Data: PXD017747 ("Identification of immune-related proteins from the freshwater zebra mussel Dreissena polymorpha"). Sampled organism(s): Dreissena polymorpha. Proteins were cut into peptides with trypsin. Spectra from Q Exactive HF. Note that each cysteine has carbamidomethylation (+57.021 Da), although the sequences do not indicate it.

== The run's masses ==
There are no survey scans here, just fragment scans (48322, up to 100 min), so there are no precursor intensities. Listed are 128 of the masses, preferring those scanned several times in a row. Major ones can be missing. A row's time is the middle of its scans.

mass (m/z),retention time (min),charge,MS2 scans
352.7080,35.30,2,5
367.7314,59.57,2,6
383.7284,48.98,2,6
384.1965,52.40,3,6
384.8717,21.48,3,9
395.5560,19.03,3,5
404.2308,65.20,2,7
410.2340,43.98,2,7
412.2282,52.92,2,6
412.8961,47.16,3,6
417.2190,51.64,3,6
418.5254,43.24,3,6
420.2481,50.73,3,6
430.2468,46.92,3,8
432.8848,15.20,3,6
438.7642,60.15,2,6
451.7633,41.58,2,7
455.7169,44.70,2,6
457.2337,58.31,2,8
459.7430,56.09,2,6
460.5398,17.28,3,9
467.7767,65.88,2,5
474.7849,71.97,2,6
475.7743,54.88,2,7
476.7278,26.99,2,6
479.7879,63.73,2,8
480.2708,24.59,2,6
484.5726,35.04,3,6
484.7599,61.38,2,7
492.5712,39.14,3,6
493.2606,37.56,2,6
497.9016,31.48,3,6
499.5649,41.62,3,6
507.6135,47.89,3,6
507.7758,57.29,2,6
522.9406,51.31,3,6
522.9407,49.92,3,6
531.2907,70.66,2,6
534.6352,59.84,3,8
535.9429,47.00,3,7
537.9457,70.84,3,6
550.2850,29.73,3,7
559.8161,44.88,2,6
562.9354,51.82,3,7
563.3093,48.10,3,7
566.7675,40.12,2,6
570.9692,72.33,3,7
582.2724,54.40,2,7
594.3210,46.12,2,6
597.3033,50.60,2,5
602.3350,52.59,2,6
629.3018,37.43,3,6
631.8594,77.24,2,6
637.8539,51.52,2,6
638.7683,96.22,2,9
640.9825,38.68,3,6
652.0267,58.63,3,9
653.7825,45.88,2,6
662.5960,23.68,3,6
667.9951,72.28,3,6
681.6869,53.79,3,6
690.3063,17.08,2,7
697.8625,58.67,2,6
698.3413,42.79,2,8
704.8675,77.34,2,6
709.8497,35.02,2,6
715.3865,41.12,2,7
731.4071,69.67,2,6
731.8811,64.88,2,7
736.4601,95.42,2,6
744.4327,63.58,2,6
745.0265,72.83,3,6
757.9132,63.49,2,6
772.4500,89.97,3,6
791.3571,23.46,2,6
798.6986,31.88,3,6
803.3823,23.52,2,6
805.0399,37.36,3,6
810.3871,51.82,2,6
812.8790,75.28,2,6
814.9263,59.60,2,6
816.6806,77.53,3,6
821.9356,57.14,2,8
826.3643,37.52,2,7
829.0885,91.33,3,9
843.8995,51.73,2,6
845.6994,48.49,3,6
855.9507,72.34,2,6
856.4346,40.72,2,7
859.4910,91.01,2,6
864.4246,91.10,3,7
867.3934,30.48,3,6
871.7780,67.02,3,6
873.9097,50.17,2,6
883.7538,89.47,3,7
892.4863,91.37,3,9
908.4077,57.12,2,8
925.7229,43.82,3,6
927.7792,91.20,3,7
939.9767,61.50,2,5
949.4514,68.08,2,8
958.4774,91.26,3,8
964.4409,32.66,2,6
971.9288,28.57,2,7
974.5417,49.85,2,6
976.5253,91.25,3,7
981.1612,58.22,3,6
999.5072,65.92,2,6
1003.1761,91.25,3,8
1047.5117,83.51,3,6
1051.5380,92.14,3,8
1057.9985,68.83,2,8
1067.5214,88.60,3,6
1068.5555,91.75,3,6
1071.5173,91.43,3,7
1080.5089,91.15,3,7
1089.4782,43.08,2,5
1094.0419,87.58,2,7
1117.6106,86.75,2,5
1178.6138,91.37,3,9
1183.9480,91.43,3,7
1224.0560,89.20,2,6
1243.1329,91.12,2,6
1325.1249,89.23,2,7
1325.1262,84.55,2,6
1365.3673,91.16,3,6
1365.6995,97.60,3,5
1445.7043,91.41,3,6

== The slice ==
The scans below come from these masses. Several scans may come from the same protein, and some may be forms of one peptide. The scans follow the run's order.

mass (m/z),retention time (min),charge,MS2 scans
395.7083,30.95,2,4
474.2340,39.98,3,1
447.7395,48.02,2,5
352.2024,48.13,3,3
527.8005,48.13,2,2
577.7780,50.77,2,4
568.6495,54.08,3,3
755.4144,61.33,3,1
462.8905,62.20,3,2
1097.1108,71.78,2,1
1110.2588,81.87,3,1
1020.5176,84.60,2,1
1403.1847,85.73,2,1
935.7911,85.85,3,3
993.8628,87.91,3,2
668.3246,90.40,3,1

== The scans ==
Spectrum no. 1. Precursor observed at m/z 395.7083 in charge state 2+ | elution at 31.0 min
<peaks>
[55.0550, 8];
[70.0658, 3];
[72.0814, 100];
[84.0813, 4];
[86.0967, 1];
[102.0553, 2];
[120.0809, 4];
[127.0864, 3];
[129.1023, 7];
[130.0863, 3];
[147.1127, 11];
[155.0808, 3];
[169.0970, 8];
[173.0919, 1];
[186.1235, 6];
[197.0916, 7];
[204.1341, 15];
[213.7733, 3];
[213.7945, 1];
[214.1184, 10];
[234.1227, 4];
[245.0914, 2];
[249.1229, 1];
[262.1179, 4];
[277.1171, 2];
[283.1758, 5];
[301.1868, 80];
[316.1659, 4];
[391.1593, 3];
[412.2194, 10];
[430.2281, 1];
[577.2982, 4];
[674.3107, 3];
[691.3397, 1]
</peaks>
Ranked matches:
* VNFEPGK | 0.99
Fragment annotation: 147.1127 (y1), 204.1341 (y2), 301.1868 (y3), 430.2281 (y4), 577.2982 (y5), 691.3397 (y6), 214.1184 (b2), 129.1023 (y1-H2O), 130.0863 (y1-NH3), 283.1758 (y3-H2O), 412.2194 (y4-H2O), 674.3107 (y6-NH3), 197.0916 (b2-NH3), 186.1235 (a2), 127.0864 (int. PG-CO), 155.0808 (int. PG), 234.1227 (int. NF-CO), 249.1229 (int. FE-CO), 262.1179 (int. NF), 277.1171 (int. FE), 391.1593 (int. NFE), 70.0658 (imm(P)), 72.0814 (imm(V)), 84.0813 (imm(K-NH3)), 102.0553 (imm(E)), 120.0809 (imm(F))

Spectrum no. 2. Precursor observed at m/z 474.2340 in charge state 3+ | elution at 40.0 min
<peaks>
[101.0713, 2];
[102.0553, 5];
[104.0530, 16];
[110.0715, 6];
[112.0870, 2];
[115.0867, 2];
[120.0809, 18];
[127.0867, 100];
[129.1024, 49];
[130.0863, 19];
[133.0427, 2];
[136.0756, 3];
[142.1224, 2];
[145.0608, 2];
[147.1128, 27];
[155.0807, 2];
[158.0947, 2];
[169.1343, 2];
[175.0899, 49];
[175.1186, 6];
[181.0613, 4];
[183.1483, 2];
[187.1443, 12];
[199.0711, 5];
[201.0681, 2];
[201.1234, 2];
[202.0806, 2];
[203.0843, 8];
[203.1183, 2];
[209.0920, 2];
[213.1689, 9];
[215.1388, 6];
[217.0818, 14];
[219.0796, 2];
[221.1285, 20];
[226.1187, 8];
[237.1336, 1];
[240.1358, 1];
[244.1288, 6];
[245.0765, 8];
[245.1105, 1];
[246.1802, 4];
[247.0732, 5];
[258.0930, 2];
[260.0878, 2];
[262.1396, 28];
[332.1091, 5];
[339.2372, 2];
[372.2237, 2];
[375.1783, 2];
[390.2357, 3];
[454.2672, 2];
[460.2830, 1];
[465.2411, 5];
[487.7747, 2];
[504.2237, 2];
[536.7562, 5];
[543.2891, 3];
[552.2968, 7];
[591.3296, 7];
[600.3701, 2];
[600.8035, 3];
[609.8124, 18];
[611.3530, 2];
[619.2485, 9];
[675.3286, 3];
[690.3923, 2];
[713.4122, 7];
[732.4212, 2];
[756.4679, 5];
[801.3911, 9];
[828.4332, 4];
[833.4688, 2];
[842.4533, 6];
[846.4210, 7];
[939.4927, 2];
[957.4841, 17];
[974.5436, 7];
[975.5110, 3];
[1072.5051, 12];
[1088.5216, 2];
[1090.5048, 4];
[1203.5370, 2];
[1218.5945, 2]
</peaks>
Ranked matches:
* AMDESMRPIKDK | 0.99
Fragment annotation: 147.1128 (y1), 262.1396 (y2), 390.2357 (y3), 600.3701 (y5), 756.4679 (y6), 974.5436 (y8), 487.7747 (y8(2+)), 552.2968 (y9(2+)), 609.8124 (y10(2+)), 675.3286 (y11(2+)), 203.0843 (b2), 129.1024 (y1-H2O), 130.0863 (y1-NH3), 244.1288 (y2-H2O), 245.1105 (y2-NH3), 372.2237 (y3-H2O), 543.2891 (y9-H2O(2+)), 600.8035 (y10-H2O(2+)), 175.0899 (a2), 332.1091 (int. DES), 339.2372 (int. PIK), 375.1783 (int. SMR), 454.2672 (int. PIKD), 504.2237 (int. ESMR), 102.0553 (imm(E)), 104.0530 (imm(M)), 112.0870 (imm(R-NH3))

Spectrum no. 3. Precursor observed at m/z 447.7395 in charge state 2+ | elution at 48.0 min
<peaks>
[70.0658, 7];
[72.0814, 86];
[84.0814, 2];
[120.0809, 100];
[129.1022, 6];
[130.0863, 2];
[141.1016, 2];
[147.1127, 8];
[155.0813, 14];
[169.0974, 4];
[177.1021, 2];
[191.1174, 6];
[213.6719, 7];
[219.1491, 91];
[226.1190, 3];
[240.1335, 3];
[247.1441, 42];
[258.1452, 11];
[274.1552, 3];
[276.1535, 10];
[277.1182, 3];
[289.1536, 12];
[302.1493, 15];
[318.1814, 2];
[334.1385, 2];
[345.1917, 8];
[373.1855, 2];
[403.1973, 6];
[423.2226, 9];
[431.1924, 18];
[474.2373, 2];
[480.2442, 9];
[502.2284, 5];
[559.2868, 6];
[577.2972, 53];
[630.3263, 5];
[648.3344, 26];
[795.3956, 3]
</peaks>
Ranked matches:
* VFAPGFEK | 0.99
Fragment annotation: 147.1127 (y1), 276.1535 (y2), 423.2226 (y3), 480.2442 (y4), 577.2972 (y5), 289.1536 (y5(2+)), 648.3344 (y6), 795.3956 (y7), 247.1441 (b2), 318.1814 (b3), 129.1022 (y1-H2O), 130.0863 (y1-NH3), 258.1452 (y2-H2O), 559.2868 (y5-H2O), 630.3263 (y6-H2O), 219.1491 (a2), 141.1016 (int. AP-CO), 155.0813 (int. PG), 169.0974 (int. AP), 226.1190 (int. APG), 277.1182 (int. FE), 302.1493 (int. PGF), 334.1385 (int. GFE), 373.1855 (int. FAPG), 431.1924 (int. PGFE), 70.0658 (imm(P)), 72.0814 (imm(V)), 84.0814 (imm(K-NH3)), 120.0809 (imm(F))

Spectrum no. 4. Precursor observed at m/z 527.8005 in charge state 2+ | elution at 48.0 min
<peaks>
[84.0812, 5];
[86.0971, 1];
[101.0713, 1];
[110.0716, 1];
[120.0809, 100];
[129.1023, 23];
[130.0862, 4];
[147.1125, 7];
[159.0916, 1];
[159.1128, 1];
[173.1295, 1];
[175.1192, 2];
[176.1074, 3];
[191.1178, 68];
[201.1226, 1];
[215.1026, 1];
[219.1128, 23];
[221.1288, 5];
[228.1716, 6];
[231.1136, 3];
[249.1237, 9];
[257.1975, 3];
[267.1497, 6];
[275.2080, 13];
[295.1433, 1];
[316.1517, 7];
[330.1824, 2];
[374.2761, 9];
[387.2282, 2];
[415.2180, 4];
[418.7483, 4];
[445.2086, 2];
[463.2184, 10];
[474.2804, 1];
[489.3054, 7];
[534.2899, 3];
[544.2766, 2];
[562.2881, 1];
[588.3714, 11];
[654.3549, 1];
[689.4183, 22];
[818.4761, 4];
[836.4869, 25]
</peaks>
Ranked matches:
* AFFTVDVKK | 0.99
Fragment annotation: 147.1125 (y1), 275.2080 (y2), 374.2761 (y3), 489.3054 (y4), 588.3714 (y5), 689.4183 (y6), 836.4869 (y7), 418.7483 (y7(2+)), 219.1128 (b2), 129.1023 (y1-H2O), 130.0862 (y1-NH3), 257.1975 (y2-H2O), 818.4761 (y7-H2O), 191.1178 (a2), 173.1295 (int. TV-CO), 201.1226 (int. TV), 215.1026 (int. VD), 221.1288 (int. FT-CO), 228.1716 (int. VK), 231.1136 (int. FT-H2O), 249.1237 (int. FT), 267.1497 (int. FF-CO), 295.1433 (int. FF), 316.1517 (int. TVD), 415.2180 (int. TVDV), 463.2184 (int. FTVD), 84.0812 (imm(K-NH3)), 120.0809 (imm(F))

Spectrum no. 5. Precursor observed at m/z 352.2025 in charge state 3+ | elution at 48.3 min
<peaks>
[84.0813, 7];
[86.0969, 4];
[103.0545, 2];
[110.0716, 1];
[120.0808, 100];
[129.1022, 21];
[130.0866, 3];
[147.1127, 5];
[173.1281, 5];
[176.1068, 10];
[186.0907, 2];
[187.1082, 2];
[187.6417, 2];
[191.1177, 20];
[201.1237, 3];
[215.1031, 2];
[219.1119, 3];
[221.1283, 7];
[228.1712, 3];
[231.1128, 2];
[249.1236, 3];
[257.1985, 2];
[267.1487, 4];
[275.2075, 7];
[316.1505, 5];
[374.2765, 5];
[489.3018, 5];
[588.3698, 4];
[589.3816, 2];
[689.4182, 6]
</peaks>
Same neutral mass as scan 4, at another charge and at about the same time. Shared peaks include scan 4's b2, y1, y2, y3, y4, y5 and y6.
Ranked matches:
* AFFTVDVKK | 0.99
Fragment annotation: 147.1127 (y1), 275.2075 (y2), 374.2765 (y3), 187.6417 (y3(2+)), 489.3018 (y4), 588.3698 (y5), 689.4182 (y6), 219.1119 (b2), 129.1022 (y1-H2O), 130.0866 (y1-NH3), 257.1985 (y2-H2O), 191.1177 (a2), 173.1281 (int. TV-CO), 187.1082 (int. VD-CO), 201.1237 (int. TV), 215.1031 (int. VD), 221.1283 (int. FT-CO), 228.1712 (int. VK), 231.1128 (int. FT-H2O), 249.1236 (int. FT), 316.1505 (int. TVD), 84.0813 (imm(K-NH3)), 120.0808 (imm(F))

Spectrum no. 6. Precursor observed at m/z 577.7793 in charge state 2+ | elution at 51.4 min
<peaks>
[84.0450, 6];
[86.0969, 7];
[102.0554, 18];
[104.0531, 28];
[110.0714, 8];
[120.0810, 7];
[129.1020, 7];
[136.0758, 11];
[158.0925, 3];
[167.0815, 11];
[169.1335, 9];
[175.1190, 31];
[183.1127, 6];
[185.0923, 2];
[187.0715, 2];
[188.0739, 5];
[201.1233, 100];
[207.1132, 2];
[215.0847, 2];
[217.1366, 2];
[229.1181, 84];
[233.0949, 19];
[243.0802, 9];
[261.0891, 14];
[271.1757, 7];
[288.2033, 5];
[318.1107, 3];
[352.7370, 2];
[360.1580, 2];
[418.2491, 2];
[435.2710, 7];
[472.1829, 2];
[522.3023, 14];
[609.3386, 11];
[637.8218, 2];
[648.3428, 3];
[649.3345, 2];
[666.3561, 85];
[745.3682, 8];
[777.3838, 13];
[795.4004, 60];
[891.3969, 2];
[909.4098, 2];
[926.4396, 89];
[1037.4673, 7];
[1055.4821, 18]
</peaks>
Ranked matches:
* VEMEGSSFIR | 0.99
Fragment annotation: 175.1190 (y1), 288.2033 (y2), 435.2710 (y3), 522.3023 (y4), 609.3386 (y5), 666.3561 (y6), 795.4004 (y7), 926.4396 (y8), 1055.4821 (y9), 229.1181 (b2), 360.1580 (b3), 158.0925 (y1-NH3), 271.1757 (y2-NH3), 418.2491 (y3-NH3), 648.3428 (y6-H2O), 649.3345 (y6-NH3), 777.3838 (y7-H2O), 909.4098 (y8-NH3), 1037.4673 (y9-H2O), 201.1233 (a2), 187.0715 (int. EG), 233.0949 (int. EM-CO), 243.0802 (int. EM-H2O), 261.0891 (int. EM), 318.1107 (int. MEG), 84.0450 (imm(E-H2O)), 86.0969 (imm(L/I)), 102.0554 (imm(E)), 104.0531 (imm(M)), 120.0810 (imm(F))

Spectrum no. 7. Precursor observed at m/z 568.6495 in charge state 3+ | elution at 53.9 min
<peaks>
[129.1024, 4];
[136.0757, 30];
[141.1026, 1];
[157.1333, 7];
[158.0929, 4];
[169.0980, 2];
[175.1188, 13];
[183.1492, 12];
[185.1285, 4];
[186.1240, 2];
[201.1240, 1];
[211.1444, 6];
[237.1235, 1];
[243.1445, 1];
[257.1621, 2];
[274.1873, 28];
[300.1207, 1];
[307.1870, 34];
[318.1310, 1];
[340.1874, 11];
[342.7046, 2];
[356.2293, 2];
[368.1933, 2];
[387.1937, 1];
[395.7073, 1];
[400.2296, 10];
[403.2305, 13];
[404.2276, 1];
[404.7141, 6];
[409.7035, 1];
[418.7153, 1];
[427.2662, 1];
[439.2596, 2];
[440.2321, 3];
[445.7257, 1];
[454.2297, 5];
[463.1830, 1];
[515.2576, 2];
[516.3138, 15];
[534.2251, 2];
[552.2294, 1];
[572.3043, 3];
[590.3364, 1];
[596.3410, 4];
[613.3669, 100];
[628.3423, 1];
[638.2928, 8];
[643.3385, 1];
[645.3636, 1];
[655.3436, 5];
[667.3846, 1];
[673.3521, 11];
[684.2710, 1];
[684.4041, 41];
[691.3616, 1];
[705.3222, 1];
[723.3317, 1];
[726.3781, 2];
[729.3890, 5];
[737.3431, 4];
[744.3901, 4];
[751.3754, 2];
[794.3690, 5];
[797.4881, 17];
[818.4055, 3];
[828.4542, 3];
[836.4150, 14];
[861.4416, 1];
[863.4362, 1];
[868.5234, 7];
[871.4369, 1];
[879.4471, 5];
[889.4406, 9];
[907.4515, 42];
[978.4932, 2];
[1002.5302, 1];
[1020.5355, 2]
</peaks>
Ranked matches:
* LGGKSETYAIAPIEVR | 0.99
Fragment annotation: 175.1188 (y1), 274.1873 (y2), 403.2305 (y3), 516.3138 (y4), 613.3669 (y5), 307.1870 (y5(2+)), 684.4041 (y6), 342.7046 (y6(2+)), 797.4881 (y7), 868.5234 (y8), 356.2293 (b4), 572.3043 (b6), 673.3521 (b7), 836.4150 (b8), 418.7153 (b8(2+)), 907.4515 (b9), 454.2297 (b9(2+)), 1020.5355 (b10), 158.0929 (y1-NH3), 257.1621 (y2-NH3), 596.3410 (y5-NH3), 655.3436 (b7-H2O), 818.4055 (b8-H2O), 409.7035 (b8-H2O(2+)), 889.4406 (b9-H2O), 1002.5302 (b10-H2O), 141.1026 (int. AP-CO), 157.1333 (int. AI-CO), 169.0980 (int. AP), 183.1492 (int. PI-CO), 185.1285 (int. AI), 186.1240 (int. GK), 211.1444 (int. PI), 243.1445 (int. GGK), 300.1207 (int. SET-H2O), 318.1310 (int. SET), 340.1874 (int. PIE), 136.0757 (imm(Y))
Apparently also in the isolation window: HGTLNDIQVTIDGPAR [z=3] - 400.2296 (y4), 515.2576 (y5), 628.3423 (y6), 638.2928 (b6), 729.3890 (y7), 751.3754 (b7), 828.4542 (y8)

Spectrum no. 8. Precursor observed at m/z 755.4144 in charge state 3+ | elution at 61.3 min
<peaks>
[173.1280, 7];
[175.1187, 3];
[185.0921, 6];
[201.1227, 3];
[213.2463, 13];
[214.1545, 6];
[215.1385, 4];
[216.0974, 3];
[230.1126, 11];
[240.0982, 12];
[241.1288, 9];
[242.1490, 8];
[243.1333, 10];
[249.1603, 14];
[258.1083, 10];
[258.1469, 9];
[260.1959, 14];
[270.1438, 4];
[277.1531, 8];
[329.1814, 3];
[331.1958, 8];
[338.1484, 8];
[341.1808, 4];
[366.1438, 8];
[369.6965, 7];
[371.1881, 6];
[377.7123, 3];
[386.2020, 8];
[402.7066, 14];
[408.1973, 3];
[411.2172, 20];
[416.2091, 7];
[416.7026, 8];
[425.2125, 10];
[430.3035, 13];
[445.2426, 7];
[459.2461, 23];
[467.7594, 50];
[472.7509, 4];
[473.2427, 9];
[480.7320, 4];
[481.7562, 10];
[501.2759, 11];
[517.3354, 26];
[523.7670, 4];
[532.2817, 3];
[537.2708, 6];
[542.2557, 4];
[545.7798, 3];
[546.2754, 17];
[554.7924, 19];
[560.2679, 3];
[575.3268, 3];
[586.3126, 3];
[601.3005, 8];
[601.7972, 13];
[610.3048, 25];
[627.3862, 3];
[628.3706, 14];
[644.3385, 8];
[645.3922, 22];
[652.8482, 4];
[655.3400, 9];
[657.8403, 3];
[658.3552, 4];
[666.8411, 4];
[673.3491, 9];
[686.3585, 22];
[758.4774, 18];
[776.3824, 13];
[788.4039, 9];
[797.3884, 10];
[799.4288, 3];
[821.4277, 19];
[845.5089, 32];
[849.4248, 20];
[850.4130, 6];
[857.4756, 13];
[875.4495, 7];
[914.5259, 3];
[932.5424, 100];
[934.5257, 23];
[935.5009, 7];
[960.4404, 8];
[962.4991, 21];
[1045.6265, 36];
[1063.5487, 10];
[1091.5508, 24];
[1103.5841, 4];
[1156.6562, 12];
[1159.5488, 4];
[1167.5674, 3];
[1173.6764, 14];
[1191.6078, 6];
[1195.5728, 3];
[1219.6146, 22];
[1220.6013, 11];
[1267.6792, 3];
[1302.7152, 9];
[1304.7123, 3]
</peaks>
Ranked matches:
* TRKDGQYLEQISSIQSGIIK | 0.99
Fragment annotation: 260.1959 (y2), 430.3035 (y4), 517.3354 (y5), 645.3922 (y6), 758.4774 (y7), 845.5089 (y8), 932.5424 (y9), 1045.6265 (y10), 1173.6764 (y11), 1302.7152 (y12), 501.2759 (b4), 686.3585 (b6), 849.4248 (b7), 425.2125 (b7(2+)), 962.4991 (b8), 481.7562 (b8(2+)), 1091.5508 (b9), 546.2754 (b9(2+)), 1219.6146 (b10), 610.3048 (b10(2+)), 666.8411 (b11(2+)), 627.3862 (y6-H2O), 628.3706 (y6-NH3), 914.5259 (y9-H2O), 1156.6562 (y11-NH3), 241.1288 (b2-NH3), 416.2091 (b7-H2O(2+)), 416.7026 (b7-NH3(2+)), 472.7509 (b8-H2O(2+)), 473.2427 (b8-NH3(2+)), 537.2708 (b9-H2O(2+)), 601.3005 (b10-H2O(2+)), 601.7972 (b10-NH3(2+)), 657.8403 (b11-H2O(2+)), 821.4277 (a7), 1063.5487 (a9), 1191.6078 (a10), 173.1280 (int. IS-CO), 201.1227 (int. IS), 214.1545 (int. QI-CO), 215.1385 (int. LE-CO), 216.0974 (int. QS), 230.1126 (int. EQ-CO), 240.0982 (int. EQ-H2O), 242.1490 (int. QI), 243.1333 (int. LE), 249.1603 (int. YL-CO), 258.1083 (int. EQ), 258.1469 (int. SGI), 277.1531 (int. YL), 329.1814 (int. QIS), 386.2020 (int. IQSG)

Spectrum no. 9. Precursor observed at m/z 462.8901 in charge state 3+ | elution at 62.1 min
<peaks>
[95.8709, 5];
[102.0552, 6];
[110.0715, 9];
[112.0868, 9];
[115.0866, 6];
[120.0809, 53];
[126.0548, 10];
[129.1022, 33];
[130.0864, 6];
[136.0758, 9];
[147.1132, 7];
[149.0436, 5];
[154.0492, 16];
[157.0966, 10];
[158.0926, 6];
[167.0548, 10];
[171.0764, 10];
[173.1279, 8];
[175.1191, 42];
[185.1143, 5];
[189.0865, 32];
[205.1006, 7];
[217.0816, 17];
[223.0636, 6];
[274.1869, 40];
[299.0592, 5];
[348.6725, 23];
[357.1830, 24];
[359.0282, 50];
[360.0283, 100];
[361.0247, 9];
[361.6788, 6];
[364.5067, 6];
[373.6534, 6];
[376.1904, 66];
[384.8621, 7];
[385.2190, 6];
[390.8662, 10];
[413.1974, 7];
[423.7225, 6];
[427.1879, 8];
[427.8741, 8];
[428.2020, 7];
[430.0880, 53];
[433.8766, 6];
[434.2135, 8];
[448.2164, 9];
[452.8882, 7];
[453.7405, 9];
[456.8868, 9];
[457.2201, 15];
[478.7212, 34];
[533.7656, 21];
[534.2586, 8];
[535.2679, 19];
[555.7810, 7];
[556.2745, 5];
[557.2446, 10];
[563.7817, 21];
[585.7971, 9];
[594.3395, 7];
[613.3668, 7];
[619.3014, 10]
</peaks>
Ranked matches:
* SETYAIAPIEVR + a calcium ion in place of two protons (+37.947 Da) (site open) | 0.90
Fragment annotation: 175.1191 (y1), 274.1869 (y2), 361.6788 (y6(2+)), 453.7405 (y8(2+)), 535.2679 (y9(2+)), 357.1830 (y9(3+)), 585.7971 (y10(2+)), 390.8662 (y10(3+)), 433.8766 (y11(3+)), 217.0816 (b2), 158.0926 (y1-NH3), 189.0865 (a2), 456.8868 (p-H2O(3+)), 457.2201 (p-NH3(3+)), 102.0552 (imm(E)), 112.0868 (imm(R-NH3)), 136.0758 (imm(Y)), 434.2135 (y11(3+)+i)

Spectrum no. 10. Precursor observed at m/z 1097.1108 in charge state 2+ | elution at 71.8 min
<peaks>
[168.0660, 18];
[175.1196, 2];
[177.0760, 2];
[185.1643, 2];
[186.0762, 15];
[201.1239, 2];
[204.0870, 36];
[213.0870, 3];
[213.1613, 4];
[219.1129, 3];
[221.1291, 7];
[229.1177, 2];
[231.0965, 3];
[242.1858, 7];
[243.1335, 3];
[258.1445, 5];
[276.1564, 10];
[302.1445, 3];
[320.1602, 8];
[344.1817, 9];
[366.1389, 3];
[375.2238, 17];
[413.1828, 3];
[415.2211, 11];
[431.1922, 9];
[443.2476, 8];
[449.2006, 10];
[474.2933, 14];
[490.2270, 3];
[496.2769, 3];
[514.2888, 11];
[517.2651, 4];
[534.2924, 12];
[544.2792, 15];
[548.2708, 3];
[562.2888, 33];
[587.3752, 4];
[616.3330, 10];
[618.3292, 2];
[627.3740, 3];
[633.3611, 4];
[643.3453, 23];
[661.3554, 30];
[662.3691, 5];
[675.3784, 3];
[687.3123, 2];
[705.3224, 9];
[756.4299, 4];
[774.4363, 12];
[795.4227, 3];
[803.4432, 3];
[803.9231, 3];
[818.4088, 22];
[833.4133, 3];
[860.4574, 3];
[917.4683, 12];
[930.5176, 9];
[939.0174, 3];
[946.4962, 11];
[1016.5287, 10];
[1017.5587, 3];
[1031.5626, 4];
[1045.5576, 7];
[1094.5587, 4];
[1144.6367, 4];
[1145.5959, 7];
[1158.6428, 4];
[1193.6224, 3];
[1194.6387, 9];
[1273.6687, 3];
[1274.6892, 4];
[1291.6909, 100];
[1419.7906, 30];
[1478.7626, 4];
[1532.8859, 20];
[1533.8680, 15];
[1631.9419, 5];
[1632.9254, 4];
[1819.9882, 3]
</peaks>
Ranked matches:
* FATELVLKPYTGASQIVVEK | 0.99
Fragment annotation: 276.1564 (y2), 375.2238 (y3), 474.2933 (y4), 587.3752 (y5), 930.5176 (y9), 1031.5626 (y10), 1194.6387 (y11), 1291.6909 (y12), 1419.7906 (y13), 1532.8859 (y14), 1631.9419 (y15), 219.1129 (b2), 320.1602 (b3), 449.2006 (b4), 562.2888 (b5), 661.3554 (b6), 774.4363 (b7), 1478.7626 (b14), 803.9231 (b15(2+)), 860.4574 (b16(2+)), 258.1445 (y2-H2O), 1273.6687 (y12-H2O), 302.1445 (b3-H2O), 431.1922 (b4-H2O), 544.2792 (b5-H2O), 643.3453 (b6-H2O), 756.4299 (b7-H2O), 1144.6367 (b10-H2O), 795.4227 (b15-NH3(2+)), 534.2924 (a5), 633.3611 (a6), 185.1643 (int. LV-CO), 201.1239 (int. VE-CO), 213.0870 (int. TE-H2O), 213.1613 (int. LV), 229.1177 (int. VE), 231.0965 (int. TE), 242.1858 (int. LK), 243.1335 (int. EL), 344.1817 (int. TEL), 415.2211 (int. ATEL), 443.2476 (int. TELV), 490.2270 (int. PYTGA)

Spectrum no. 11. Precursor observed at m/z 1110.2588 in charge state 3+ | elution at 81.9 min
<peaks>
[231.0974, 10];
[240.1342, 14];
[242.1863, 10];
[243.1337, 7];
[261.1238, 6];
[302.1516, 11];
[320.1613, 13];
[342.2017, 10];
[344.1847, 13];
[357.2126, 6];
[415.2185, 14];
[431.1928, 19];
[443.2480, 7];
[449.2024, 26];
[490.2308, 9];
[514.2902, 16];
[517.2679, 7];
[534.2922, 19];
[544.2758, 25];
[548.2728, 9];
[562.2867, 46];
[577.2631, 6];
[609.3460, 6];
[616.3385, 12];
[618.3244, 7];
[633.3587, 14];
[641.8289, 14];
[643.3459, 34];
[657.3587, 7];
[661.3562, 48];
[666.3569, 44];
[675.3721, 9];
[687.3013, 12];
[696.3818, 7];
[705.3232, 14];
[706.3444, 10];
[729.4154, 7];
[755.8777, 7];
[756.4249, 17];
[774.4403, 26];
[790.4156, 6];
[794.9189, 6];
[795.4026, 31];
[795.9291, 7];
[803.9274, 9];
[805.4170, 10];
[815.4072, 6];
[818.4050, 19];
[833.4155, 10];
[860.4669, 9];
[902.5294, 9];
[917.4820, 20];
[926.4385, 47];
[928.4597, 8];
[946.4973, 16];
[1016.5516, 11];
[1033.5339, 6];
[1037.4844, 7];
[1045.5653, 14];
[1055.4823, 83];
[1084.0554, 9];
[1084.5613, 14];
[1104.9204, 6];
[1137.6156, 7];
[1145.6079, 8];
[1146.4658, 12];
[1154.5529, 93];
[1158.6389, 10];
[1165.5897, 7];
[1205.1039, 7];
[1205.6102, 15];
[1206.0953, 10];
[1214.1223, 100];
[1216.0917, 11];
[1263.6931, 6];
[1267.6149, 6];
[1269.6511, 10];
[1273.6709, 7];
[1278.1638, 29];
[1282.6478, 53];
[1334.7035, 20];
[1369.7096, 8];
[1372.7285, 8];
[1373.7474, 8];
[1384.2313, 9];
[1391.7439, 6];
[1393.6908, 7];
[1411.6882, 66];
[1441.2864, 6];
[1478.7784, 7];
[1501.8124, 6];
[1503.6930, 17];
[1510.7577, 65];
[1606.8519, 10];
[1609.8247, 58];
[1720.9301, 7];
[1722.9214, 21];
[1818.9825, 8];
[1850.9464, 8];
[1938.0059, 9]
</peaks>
Compared with scan 10, the neutral mass is about 1135.55 Da heavier. Recurring here: scan 10's b3, b4, b5, b6, b7, b14, b15(2+) and b16(2+). Moved by the same mass: that scan's y2 to 1411.6882 (y12 here), y3 to 1510.7577 (y13 here), y4 to 1609.8247 (y14 here), y5 to 1722.9214 (y15 here).
Ranked matches:
* FATELVLKPYTGASQIVVEKVEMEGSSFIR | 0.99
Fragment annotation: 666.3569 (y6), 795.4026 (y7), 926.4385 (y8), 1055.4823 (y9), 1154.5529 (y10), 1282.6478 (y11), 641.8289 (y11(2+)), 1411.6882 (y12), 706.3444 (y12(2+)), 1510.7577 (y13), 755.8777 (y13(2+)), 1609.8247 (y14), 805.4170 (y14(2+)), 1722.9214 (y15), 1938.0059 (y17), 1033.5339 (y19(2+)), 1084.0554 (y20(2+)), 1165.5897 (y21(2+)), 1214.1223 (y22(2+)), 1278.1638 (y23(2+)), 1334.7035 (y24(2+)), 1384.2313 (y25(2+)), 320.1613 (b3), 449.2024 (b4), 562.2867 (b5), 661.3562 (b6), 774.4403 (b7), 902.5294 (b8), 1263.6931 (b11), 1391.7439 (b13), 696.3818 (b13(2+)), 1478.7784 (b14), 1606.8519 (b15), 803.9274 (b15(2+)), 860.4669 (b16(2+)), 1818.9825 (b17), 1393.6908 (y12-H2O), 917.4820 (y16-NH3(2+)), 1205.1039 (y22-H2O(2+)), 1205.6102 (y22-NH3(2+)), 1269.6511 (y23-NH3(2+)), 302.1516 (b3-H2O), 431.1928 (b4-H2O), 544.2758 (b5-H2O), 643.3459 (b6-H2O), 756.4249 (b7-H2O), 1373.7474 (b13-H2O), 794.9189 (b15-H2O(2+)), 534.2922 (a5), 633.3587 (a6), 231.0974 (int. TE), 242.1863 (int. LK), 243.1337 (int. EL), 261.1238 (int. PY), 342.2017 (int. ELV), 357.2126 (int. VEK), 415.2185 (int. ATEL), 443.2480 (int. TELV), 490.2308 (int. PYTGA), 577.2631 (int. PYTGAS), 1084.5613 (y20(2+)+i)

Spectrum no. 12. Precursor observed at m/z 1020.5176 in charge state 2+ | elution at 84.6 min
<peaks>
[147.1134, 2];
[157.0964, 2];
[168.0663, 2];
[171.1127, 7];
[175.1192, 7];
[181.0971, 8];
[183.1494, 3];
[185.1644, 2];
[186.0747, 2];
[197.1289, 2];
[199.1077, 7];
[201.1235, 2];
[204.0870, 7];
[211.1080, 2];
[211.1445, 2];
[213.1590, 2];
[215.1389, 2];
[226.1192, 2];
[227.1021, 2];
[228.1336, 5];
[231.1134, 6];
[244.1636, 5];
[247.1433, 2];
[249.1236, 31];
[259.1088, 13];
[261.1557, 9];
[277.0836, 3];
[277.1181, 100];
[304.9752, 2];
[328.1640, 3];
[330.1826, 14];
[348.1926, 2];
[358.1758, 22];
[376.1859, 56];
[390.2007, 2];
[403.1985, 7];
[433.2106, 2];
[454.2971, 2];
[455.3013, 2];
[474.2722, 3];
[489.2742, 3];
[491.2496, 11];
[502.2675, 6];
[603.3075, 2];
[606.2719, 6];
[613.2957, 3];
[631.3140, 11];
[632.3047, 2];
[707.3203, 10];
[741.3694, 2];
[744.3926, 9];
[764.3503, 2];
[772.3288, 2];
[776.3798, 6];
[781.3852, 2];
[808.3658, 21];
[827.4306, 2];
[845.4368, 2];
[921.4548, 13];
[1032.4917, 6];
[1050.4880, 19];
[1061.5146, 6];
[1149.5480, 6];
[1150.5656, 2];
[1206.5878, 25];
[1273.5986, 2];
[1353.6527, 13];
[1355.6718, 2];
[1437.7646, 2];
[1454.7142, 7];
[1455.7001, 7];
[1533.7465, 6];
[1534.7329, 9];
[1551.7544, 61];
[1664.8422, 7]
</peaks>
Ranked matches: no peptide assigned

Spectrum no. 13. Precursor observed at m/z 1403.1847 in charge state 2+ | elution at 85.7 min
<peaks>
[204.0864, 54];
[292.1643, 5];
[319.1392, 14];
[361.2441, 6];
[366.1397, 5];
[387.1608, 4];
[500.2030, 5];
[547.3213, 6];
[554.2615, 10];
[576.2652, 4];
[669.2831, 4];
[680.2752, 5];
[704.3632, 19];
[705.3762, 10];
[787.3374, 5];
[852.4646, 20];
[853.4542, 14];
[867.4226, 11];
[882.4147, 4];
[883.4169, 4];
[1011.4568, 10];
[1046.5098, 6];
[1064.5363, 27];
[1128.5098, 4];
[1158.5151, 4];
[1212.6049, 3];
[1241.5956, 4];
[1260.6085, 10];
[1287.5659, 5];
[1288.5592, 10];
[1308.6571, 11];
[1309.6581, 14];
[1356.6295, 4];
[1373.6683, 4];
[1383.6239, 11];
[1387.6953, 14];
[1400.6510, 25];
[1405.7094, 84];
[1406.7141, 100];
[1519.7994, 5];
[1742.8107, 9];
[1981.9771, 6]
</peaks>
Ranked matches:
* SQNGFYKGEFELPPFPDFGTWTIK | 0.90
Fragment annotation: 361.2441 (y3), 547.3213 (y4), 852.4646 (y7), 1064.5363 (y9), 1308.6571 (y11), 1405.7094 (y12), 387.1608 (b4), 882.4147 (b8), 1011.4568 (b9), 1158.5151 (b10), 1287.5659 (b11), 1400.6510 (b12), 1387.6953 (y12-H2O), 680.2752 (b6-NH3), 1383.6239 (b12-NH3), 292.1643 (int. YK), 319.1392 (int. NGF), 554.2615 (int. PPFPD), 883.4169 (b8+i), 1309.6581 (y11+i), 1406.7141 (y12+i)

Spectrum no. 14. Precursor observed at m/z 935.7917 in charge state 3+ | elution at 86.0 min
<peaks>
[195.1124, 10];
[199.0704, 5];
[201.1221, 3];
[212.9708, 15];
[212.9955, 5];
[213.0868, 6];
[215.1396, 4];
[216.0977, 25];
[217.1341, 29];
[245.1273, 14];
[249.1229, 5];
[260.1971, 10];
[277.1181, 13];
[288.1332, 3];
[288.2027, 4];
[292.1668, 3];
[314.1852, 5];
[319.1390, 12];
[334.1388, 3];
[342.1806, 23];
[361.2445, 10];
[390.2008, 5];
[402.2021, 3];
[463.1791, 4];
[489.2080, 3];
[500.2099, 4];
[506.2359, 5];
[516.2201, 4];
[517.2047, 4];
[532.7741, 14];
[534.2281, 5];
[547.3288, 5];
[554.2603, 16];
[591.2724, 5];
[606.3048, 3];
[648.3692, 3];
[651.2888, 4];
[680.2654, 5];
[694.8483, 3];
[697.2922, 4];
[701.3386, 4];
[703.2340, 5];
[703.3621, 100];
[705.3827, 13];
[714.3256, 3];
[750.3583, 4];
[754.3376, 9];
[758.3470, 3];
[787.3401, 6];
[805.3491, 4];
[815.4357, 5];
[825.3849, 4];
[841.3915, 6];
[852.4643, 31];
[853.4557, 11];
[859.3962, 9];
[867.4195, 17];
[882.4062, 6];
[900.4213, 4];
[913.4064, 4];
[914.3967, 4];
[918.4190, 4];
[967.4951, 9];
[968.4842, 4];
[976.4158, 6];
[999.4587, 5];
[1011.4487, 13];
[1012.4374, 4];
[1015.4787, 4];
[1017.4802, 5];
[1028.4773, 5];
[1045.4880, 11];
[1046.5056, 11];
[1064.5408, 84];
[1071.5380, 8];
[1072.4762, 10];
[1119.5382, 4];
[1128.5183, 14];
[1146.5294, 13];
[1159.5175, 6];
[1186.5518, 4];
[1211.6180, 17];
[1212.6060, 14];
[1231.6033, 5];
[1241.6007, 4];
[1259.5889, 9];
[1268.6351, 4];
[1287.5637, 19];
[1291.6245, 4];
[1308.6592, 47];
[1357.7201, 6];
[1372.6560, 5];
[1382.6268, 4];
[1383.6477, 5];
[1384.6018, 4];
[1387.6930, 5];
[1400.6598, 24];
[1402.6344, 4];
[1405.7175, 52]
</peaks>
The same neutral mass as scan 13, at another charge and at about the same time. Recurring here: scan 13's b11, b12, y3, y4, y7, y9, y11 and y12.
Ranked matches:
* SQNGFYKGEFELPPFPDFGTWTIK | 0.99
Fragment annotation: 260.1971 (y2), 361.2445 (y3), 547.3288 (y4), 648.3692 (y5), 705.3827 (y6), 852.4643 (y7), 967.4951 (y8), 1064.5408 (y9), 532.7741 (y9(2+)), 1211.6180 (y10), 606.3048 (y10(2+)), 1308.6592 (y11), 1405.7175 (y12), 703.3621 (y12(2+)), 216.0977 (b2), 534.2281 (b5), 697.2922 (b6), 825.3849 (b7), 882.4062 (b8), 1011.4487 (b9), 506.2359 (b9(2+)), 1287.5637 (b11), 1400.6598 (b12), 1291.6245 (y11-NH3), 1387.6930 (y12-H2O), 694.8483 (y12-NH3(2+)), 1046.5056 (y18-NH3(2+)), 199.0704 (b2-NH3), 516.2201 (b5-H2O), 517.2047 (b5-NH3), 680.2654 (b6-NH3), 1382.6268 (b12-H2O), 1383.6477 (b12-NH3), 1372.6560 (a12), 195.1124 (int. PP), 213.0868 (int. PD), 215.1396 (int. TI), 217.1341 (int. PF-CO), 245.1273 (int. PF), 249.1229 (int. EF-CO), 277.1181 (int. EF), 288.1332 (int. TW), 292.1668 (int. YK), 319.1390 (int. NGF), 334.1388 (int. GEF), 342.1806 (int. PPF), 390.2008 (int. FEL), 463.1791 (int. GEFE), 554.2603 (int. PPFPD)

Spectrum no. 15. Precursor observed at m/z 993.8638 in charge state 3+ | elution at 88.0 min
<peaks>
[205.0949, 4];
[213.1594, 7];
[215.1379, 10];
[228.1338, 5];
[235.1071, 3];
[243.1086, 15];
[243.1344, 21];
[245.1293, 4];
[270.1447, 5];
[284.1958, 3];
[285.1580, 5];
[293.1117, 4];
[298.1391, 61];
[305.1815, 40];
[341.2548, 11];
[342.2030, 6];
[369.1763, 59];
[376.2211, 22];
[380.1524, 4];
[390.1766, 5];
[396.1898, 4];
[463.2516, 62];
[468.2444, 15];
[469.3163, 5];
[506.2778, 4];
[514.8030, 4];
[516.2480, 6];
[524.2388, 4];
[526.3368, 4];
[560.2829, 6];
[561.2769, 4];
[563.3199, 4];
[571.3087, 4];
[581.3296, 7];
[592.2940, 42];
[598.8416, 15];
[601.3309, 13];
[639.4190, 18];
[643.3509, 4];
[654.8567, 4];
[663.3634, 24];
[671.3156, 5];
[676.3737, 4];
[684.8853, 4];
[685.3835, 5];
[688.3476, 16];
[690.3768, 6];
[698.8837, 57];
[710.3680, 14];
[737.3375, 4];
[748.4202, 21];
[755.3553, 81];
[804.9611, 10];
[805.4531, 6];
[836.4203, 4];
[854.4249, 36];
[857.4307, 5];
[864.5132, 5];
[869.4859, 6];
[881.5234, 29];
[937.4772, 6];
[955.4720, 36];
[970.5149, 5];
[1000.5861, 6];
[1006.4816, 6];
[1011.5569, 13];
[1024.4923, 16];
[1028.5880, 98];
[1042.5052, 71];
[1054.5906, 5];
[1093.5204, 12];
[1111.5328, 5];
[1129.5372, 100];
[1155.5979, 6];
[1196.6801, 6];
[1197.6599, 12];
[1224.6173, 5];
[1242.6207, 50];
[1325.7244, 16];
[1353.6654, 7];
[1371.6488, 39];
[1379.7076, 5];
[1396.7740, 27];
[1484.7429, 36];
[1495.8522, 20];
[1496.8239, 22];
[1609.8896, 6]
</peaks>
Ranked matches:
* KLVQGLGGQFPAEAVLELSSTVYESATGK | 0.99
Fragment annotation: 305.1815 (y3), 376.2211 (y4), 463.2516 (y5), 592.2940 (y6), 755.3553 (y7), 854.4249 (y8), 955.4720 (y9), 1042.5052 (y10), 1129.5372 (y11), 1242.6207 (y12), 1371.6488 (y13), 1484.7429 (y14), 341.2548 (b3), 469.3163 (b4), 526.3368 (b5), 639.4190 (b6), 881.5234 (b9), 1028.5880 (b10), 514.8030 (b10(2+)), 563.3199 (b11(2+)), 1196.6801 (b12), 598.8416 (b12(2+)), 1325.7244 (b13), 663.3634 (b13(2+)), 1396.7740 (b14), 698.8837 (b14(2+)), 748.4202 (b15(2+)), 804.9611 (b16(2+)), 869.4859 (b17(2+)), 737.3375 (y7-H2O), 369.1763 (y7-H2O(2+)), 836.4203 (y8-H2O), 1024.4923 (y10-H2O), 1111.5328 (y11-H2O), 1224.6173 (y12-H2O), 1353.6654 (y13-H2O), 1011.5569 (b10-NH3), 506.2778 (b10-NH3(2+)), 654.8567 (b13-NH3(2+)), 690.3768 (b14-NH3(2+)), 213.1594 (int. LV), 215.1379 (int. LE-CO), 228.1338 (int. VQ), 243.1086 (int. GGQ), 243.1344 (int. LE), 245.1293 (int. FP), 284.1958 (int. AVL), 285.1580 (int. VQG), 293.1117 (int. YE), 298.1391 (int. PAE), 342.2030 (int. VLE), 390.1766 (int. GGQF), 468.2444 (int. PAEAV), 581.3296 (int. PAEAVL)

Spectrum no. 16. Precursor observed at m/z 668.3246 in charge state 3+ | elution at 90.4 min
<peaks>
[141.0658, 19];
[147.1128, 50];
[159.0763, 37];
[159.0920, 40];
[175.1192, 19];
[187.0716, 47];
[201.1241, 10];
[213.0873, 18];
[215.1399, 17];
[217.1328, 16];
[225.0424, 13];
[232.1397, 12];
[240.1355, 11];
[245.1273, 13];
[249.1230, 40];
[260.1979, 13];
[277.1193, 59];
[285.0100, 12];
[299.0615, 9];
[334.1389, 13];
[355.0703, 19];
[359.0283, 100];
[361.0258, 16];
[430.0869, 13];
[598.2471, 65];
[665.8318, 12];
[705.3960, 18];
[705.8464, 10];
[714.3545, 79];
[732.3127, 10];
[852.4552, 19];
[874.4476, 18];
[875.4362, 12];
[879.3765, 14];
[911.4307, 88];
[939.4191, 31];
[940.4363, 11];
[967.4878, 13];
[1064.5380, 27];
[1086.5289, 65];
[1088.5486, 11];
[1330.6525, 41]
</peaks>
Ranked matches: unassigned

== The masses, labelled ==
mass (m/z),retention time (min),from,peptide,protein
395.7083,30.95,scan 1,VNFEPGK,Uncharacterized protein (A0A9D4I8P9)
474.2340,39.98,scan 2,AMDESMRPIKDK,Uncharacterized protein (A0A9D4I8P9)
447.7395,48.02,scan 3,VFAPGFEK,Uncharacterized protein (A0A9D4I8P9)
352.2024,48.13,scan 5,AFFTVDVKK,Uncharacterized protein (A0A9D4I8P9)
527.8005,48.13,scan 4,AFFTVDVKK,Uncharacterized protein (A0A9D4I8P9)
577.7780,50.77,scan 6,VEMEGSSFIR,Uncharacterized protein (A0A9D4I8P9)
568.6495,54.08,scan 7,LGGKSETYAIAPIEVR,Uncharacterized protein (A0A9D4I8P9)
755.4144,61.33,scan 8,TRKDGQYLEQISSIQSGIIK,Uncharacterized protein (A0A9D4I8P9)
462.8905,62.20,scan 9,SETYAIAPIEVR with a calcium ion in place of two protons (+37.947 Da); the site is not settled,Uncharacterized protein (A0A9D4I8P9)
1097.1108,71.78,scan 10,FATELVLKPYTGASQIVVEK,Uncharacterized protein (A0A9D4I8P9)
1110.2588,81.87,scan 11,FATELVLKPYTGASQIVVEKVEMEGSSFIR,Uncharacterized protein (A0A9D4I8P9)
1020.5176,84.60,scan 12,not assigned,-
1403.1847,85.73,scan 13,SQNGFYKGEFELPPFPDFGTWTIK,Uncharacterized protein (A0A9D4I8P9)
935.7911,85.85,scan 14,SQNGFYKGEFELPPFPDFGTWTIK,Uncharacterized protein (A0A9D4I8P9)
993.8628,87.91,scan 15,KLVQGLGGQFPAEAVLELSSTVYESATGK,Uncharacterized protein (A0A9D4I8P9)
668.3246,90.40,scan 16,not assigned,-

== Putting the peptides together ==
- Scans 1, 2, 3, 4, 5, 6, 7, 8, 9, 10, 11, 13, 14 and 15: 12 peptides of Uncharacterized protein (DPMN_187041, A0A9D4I8P9). These scans cover residues 152-163, 180-210, 213-228, 304-340 and 405-462 of its 896 residues.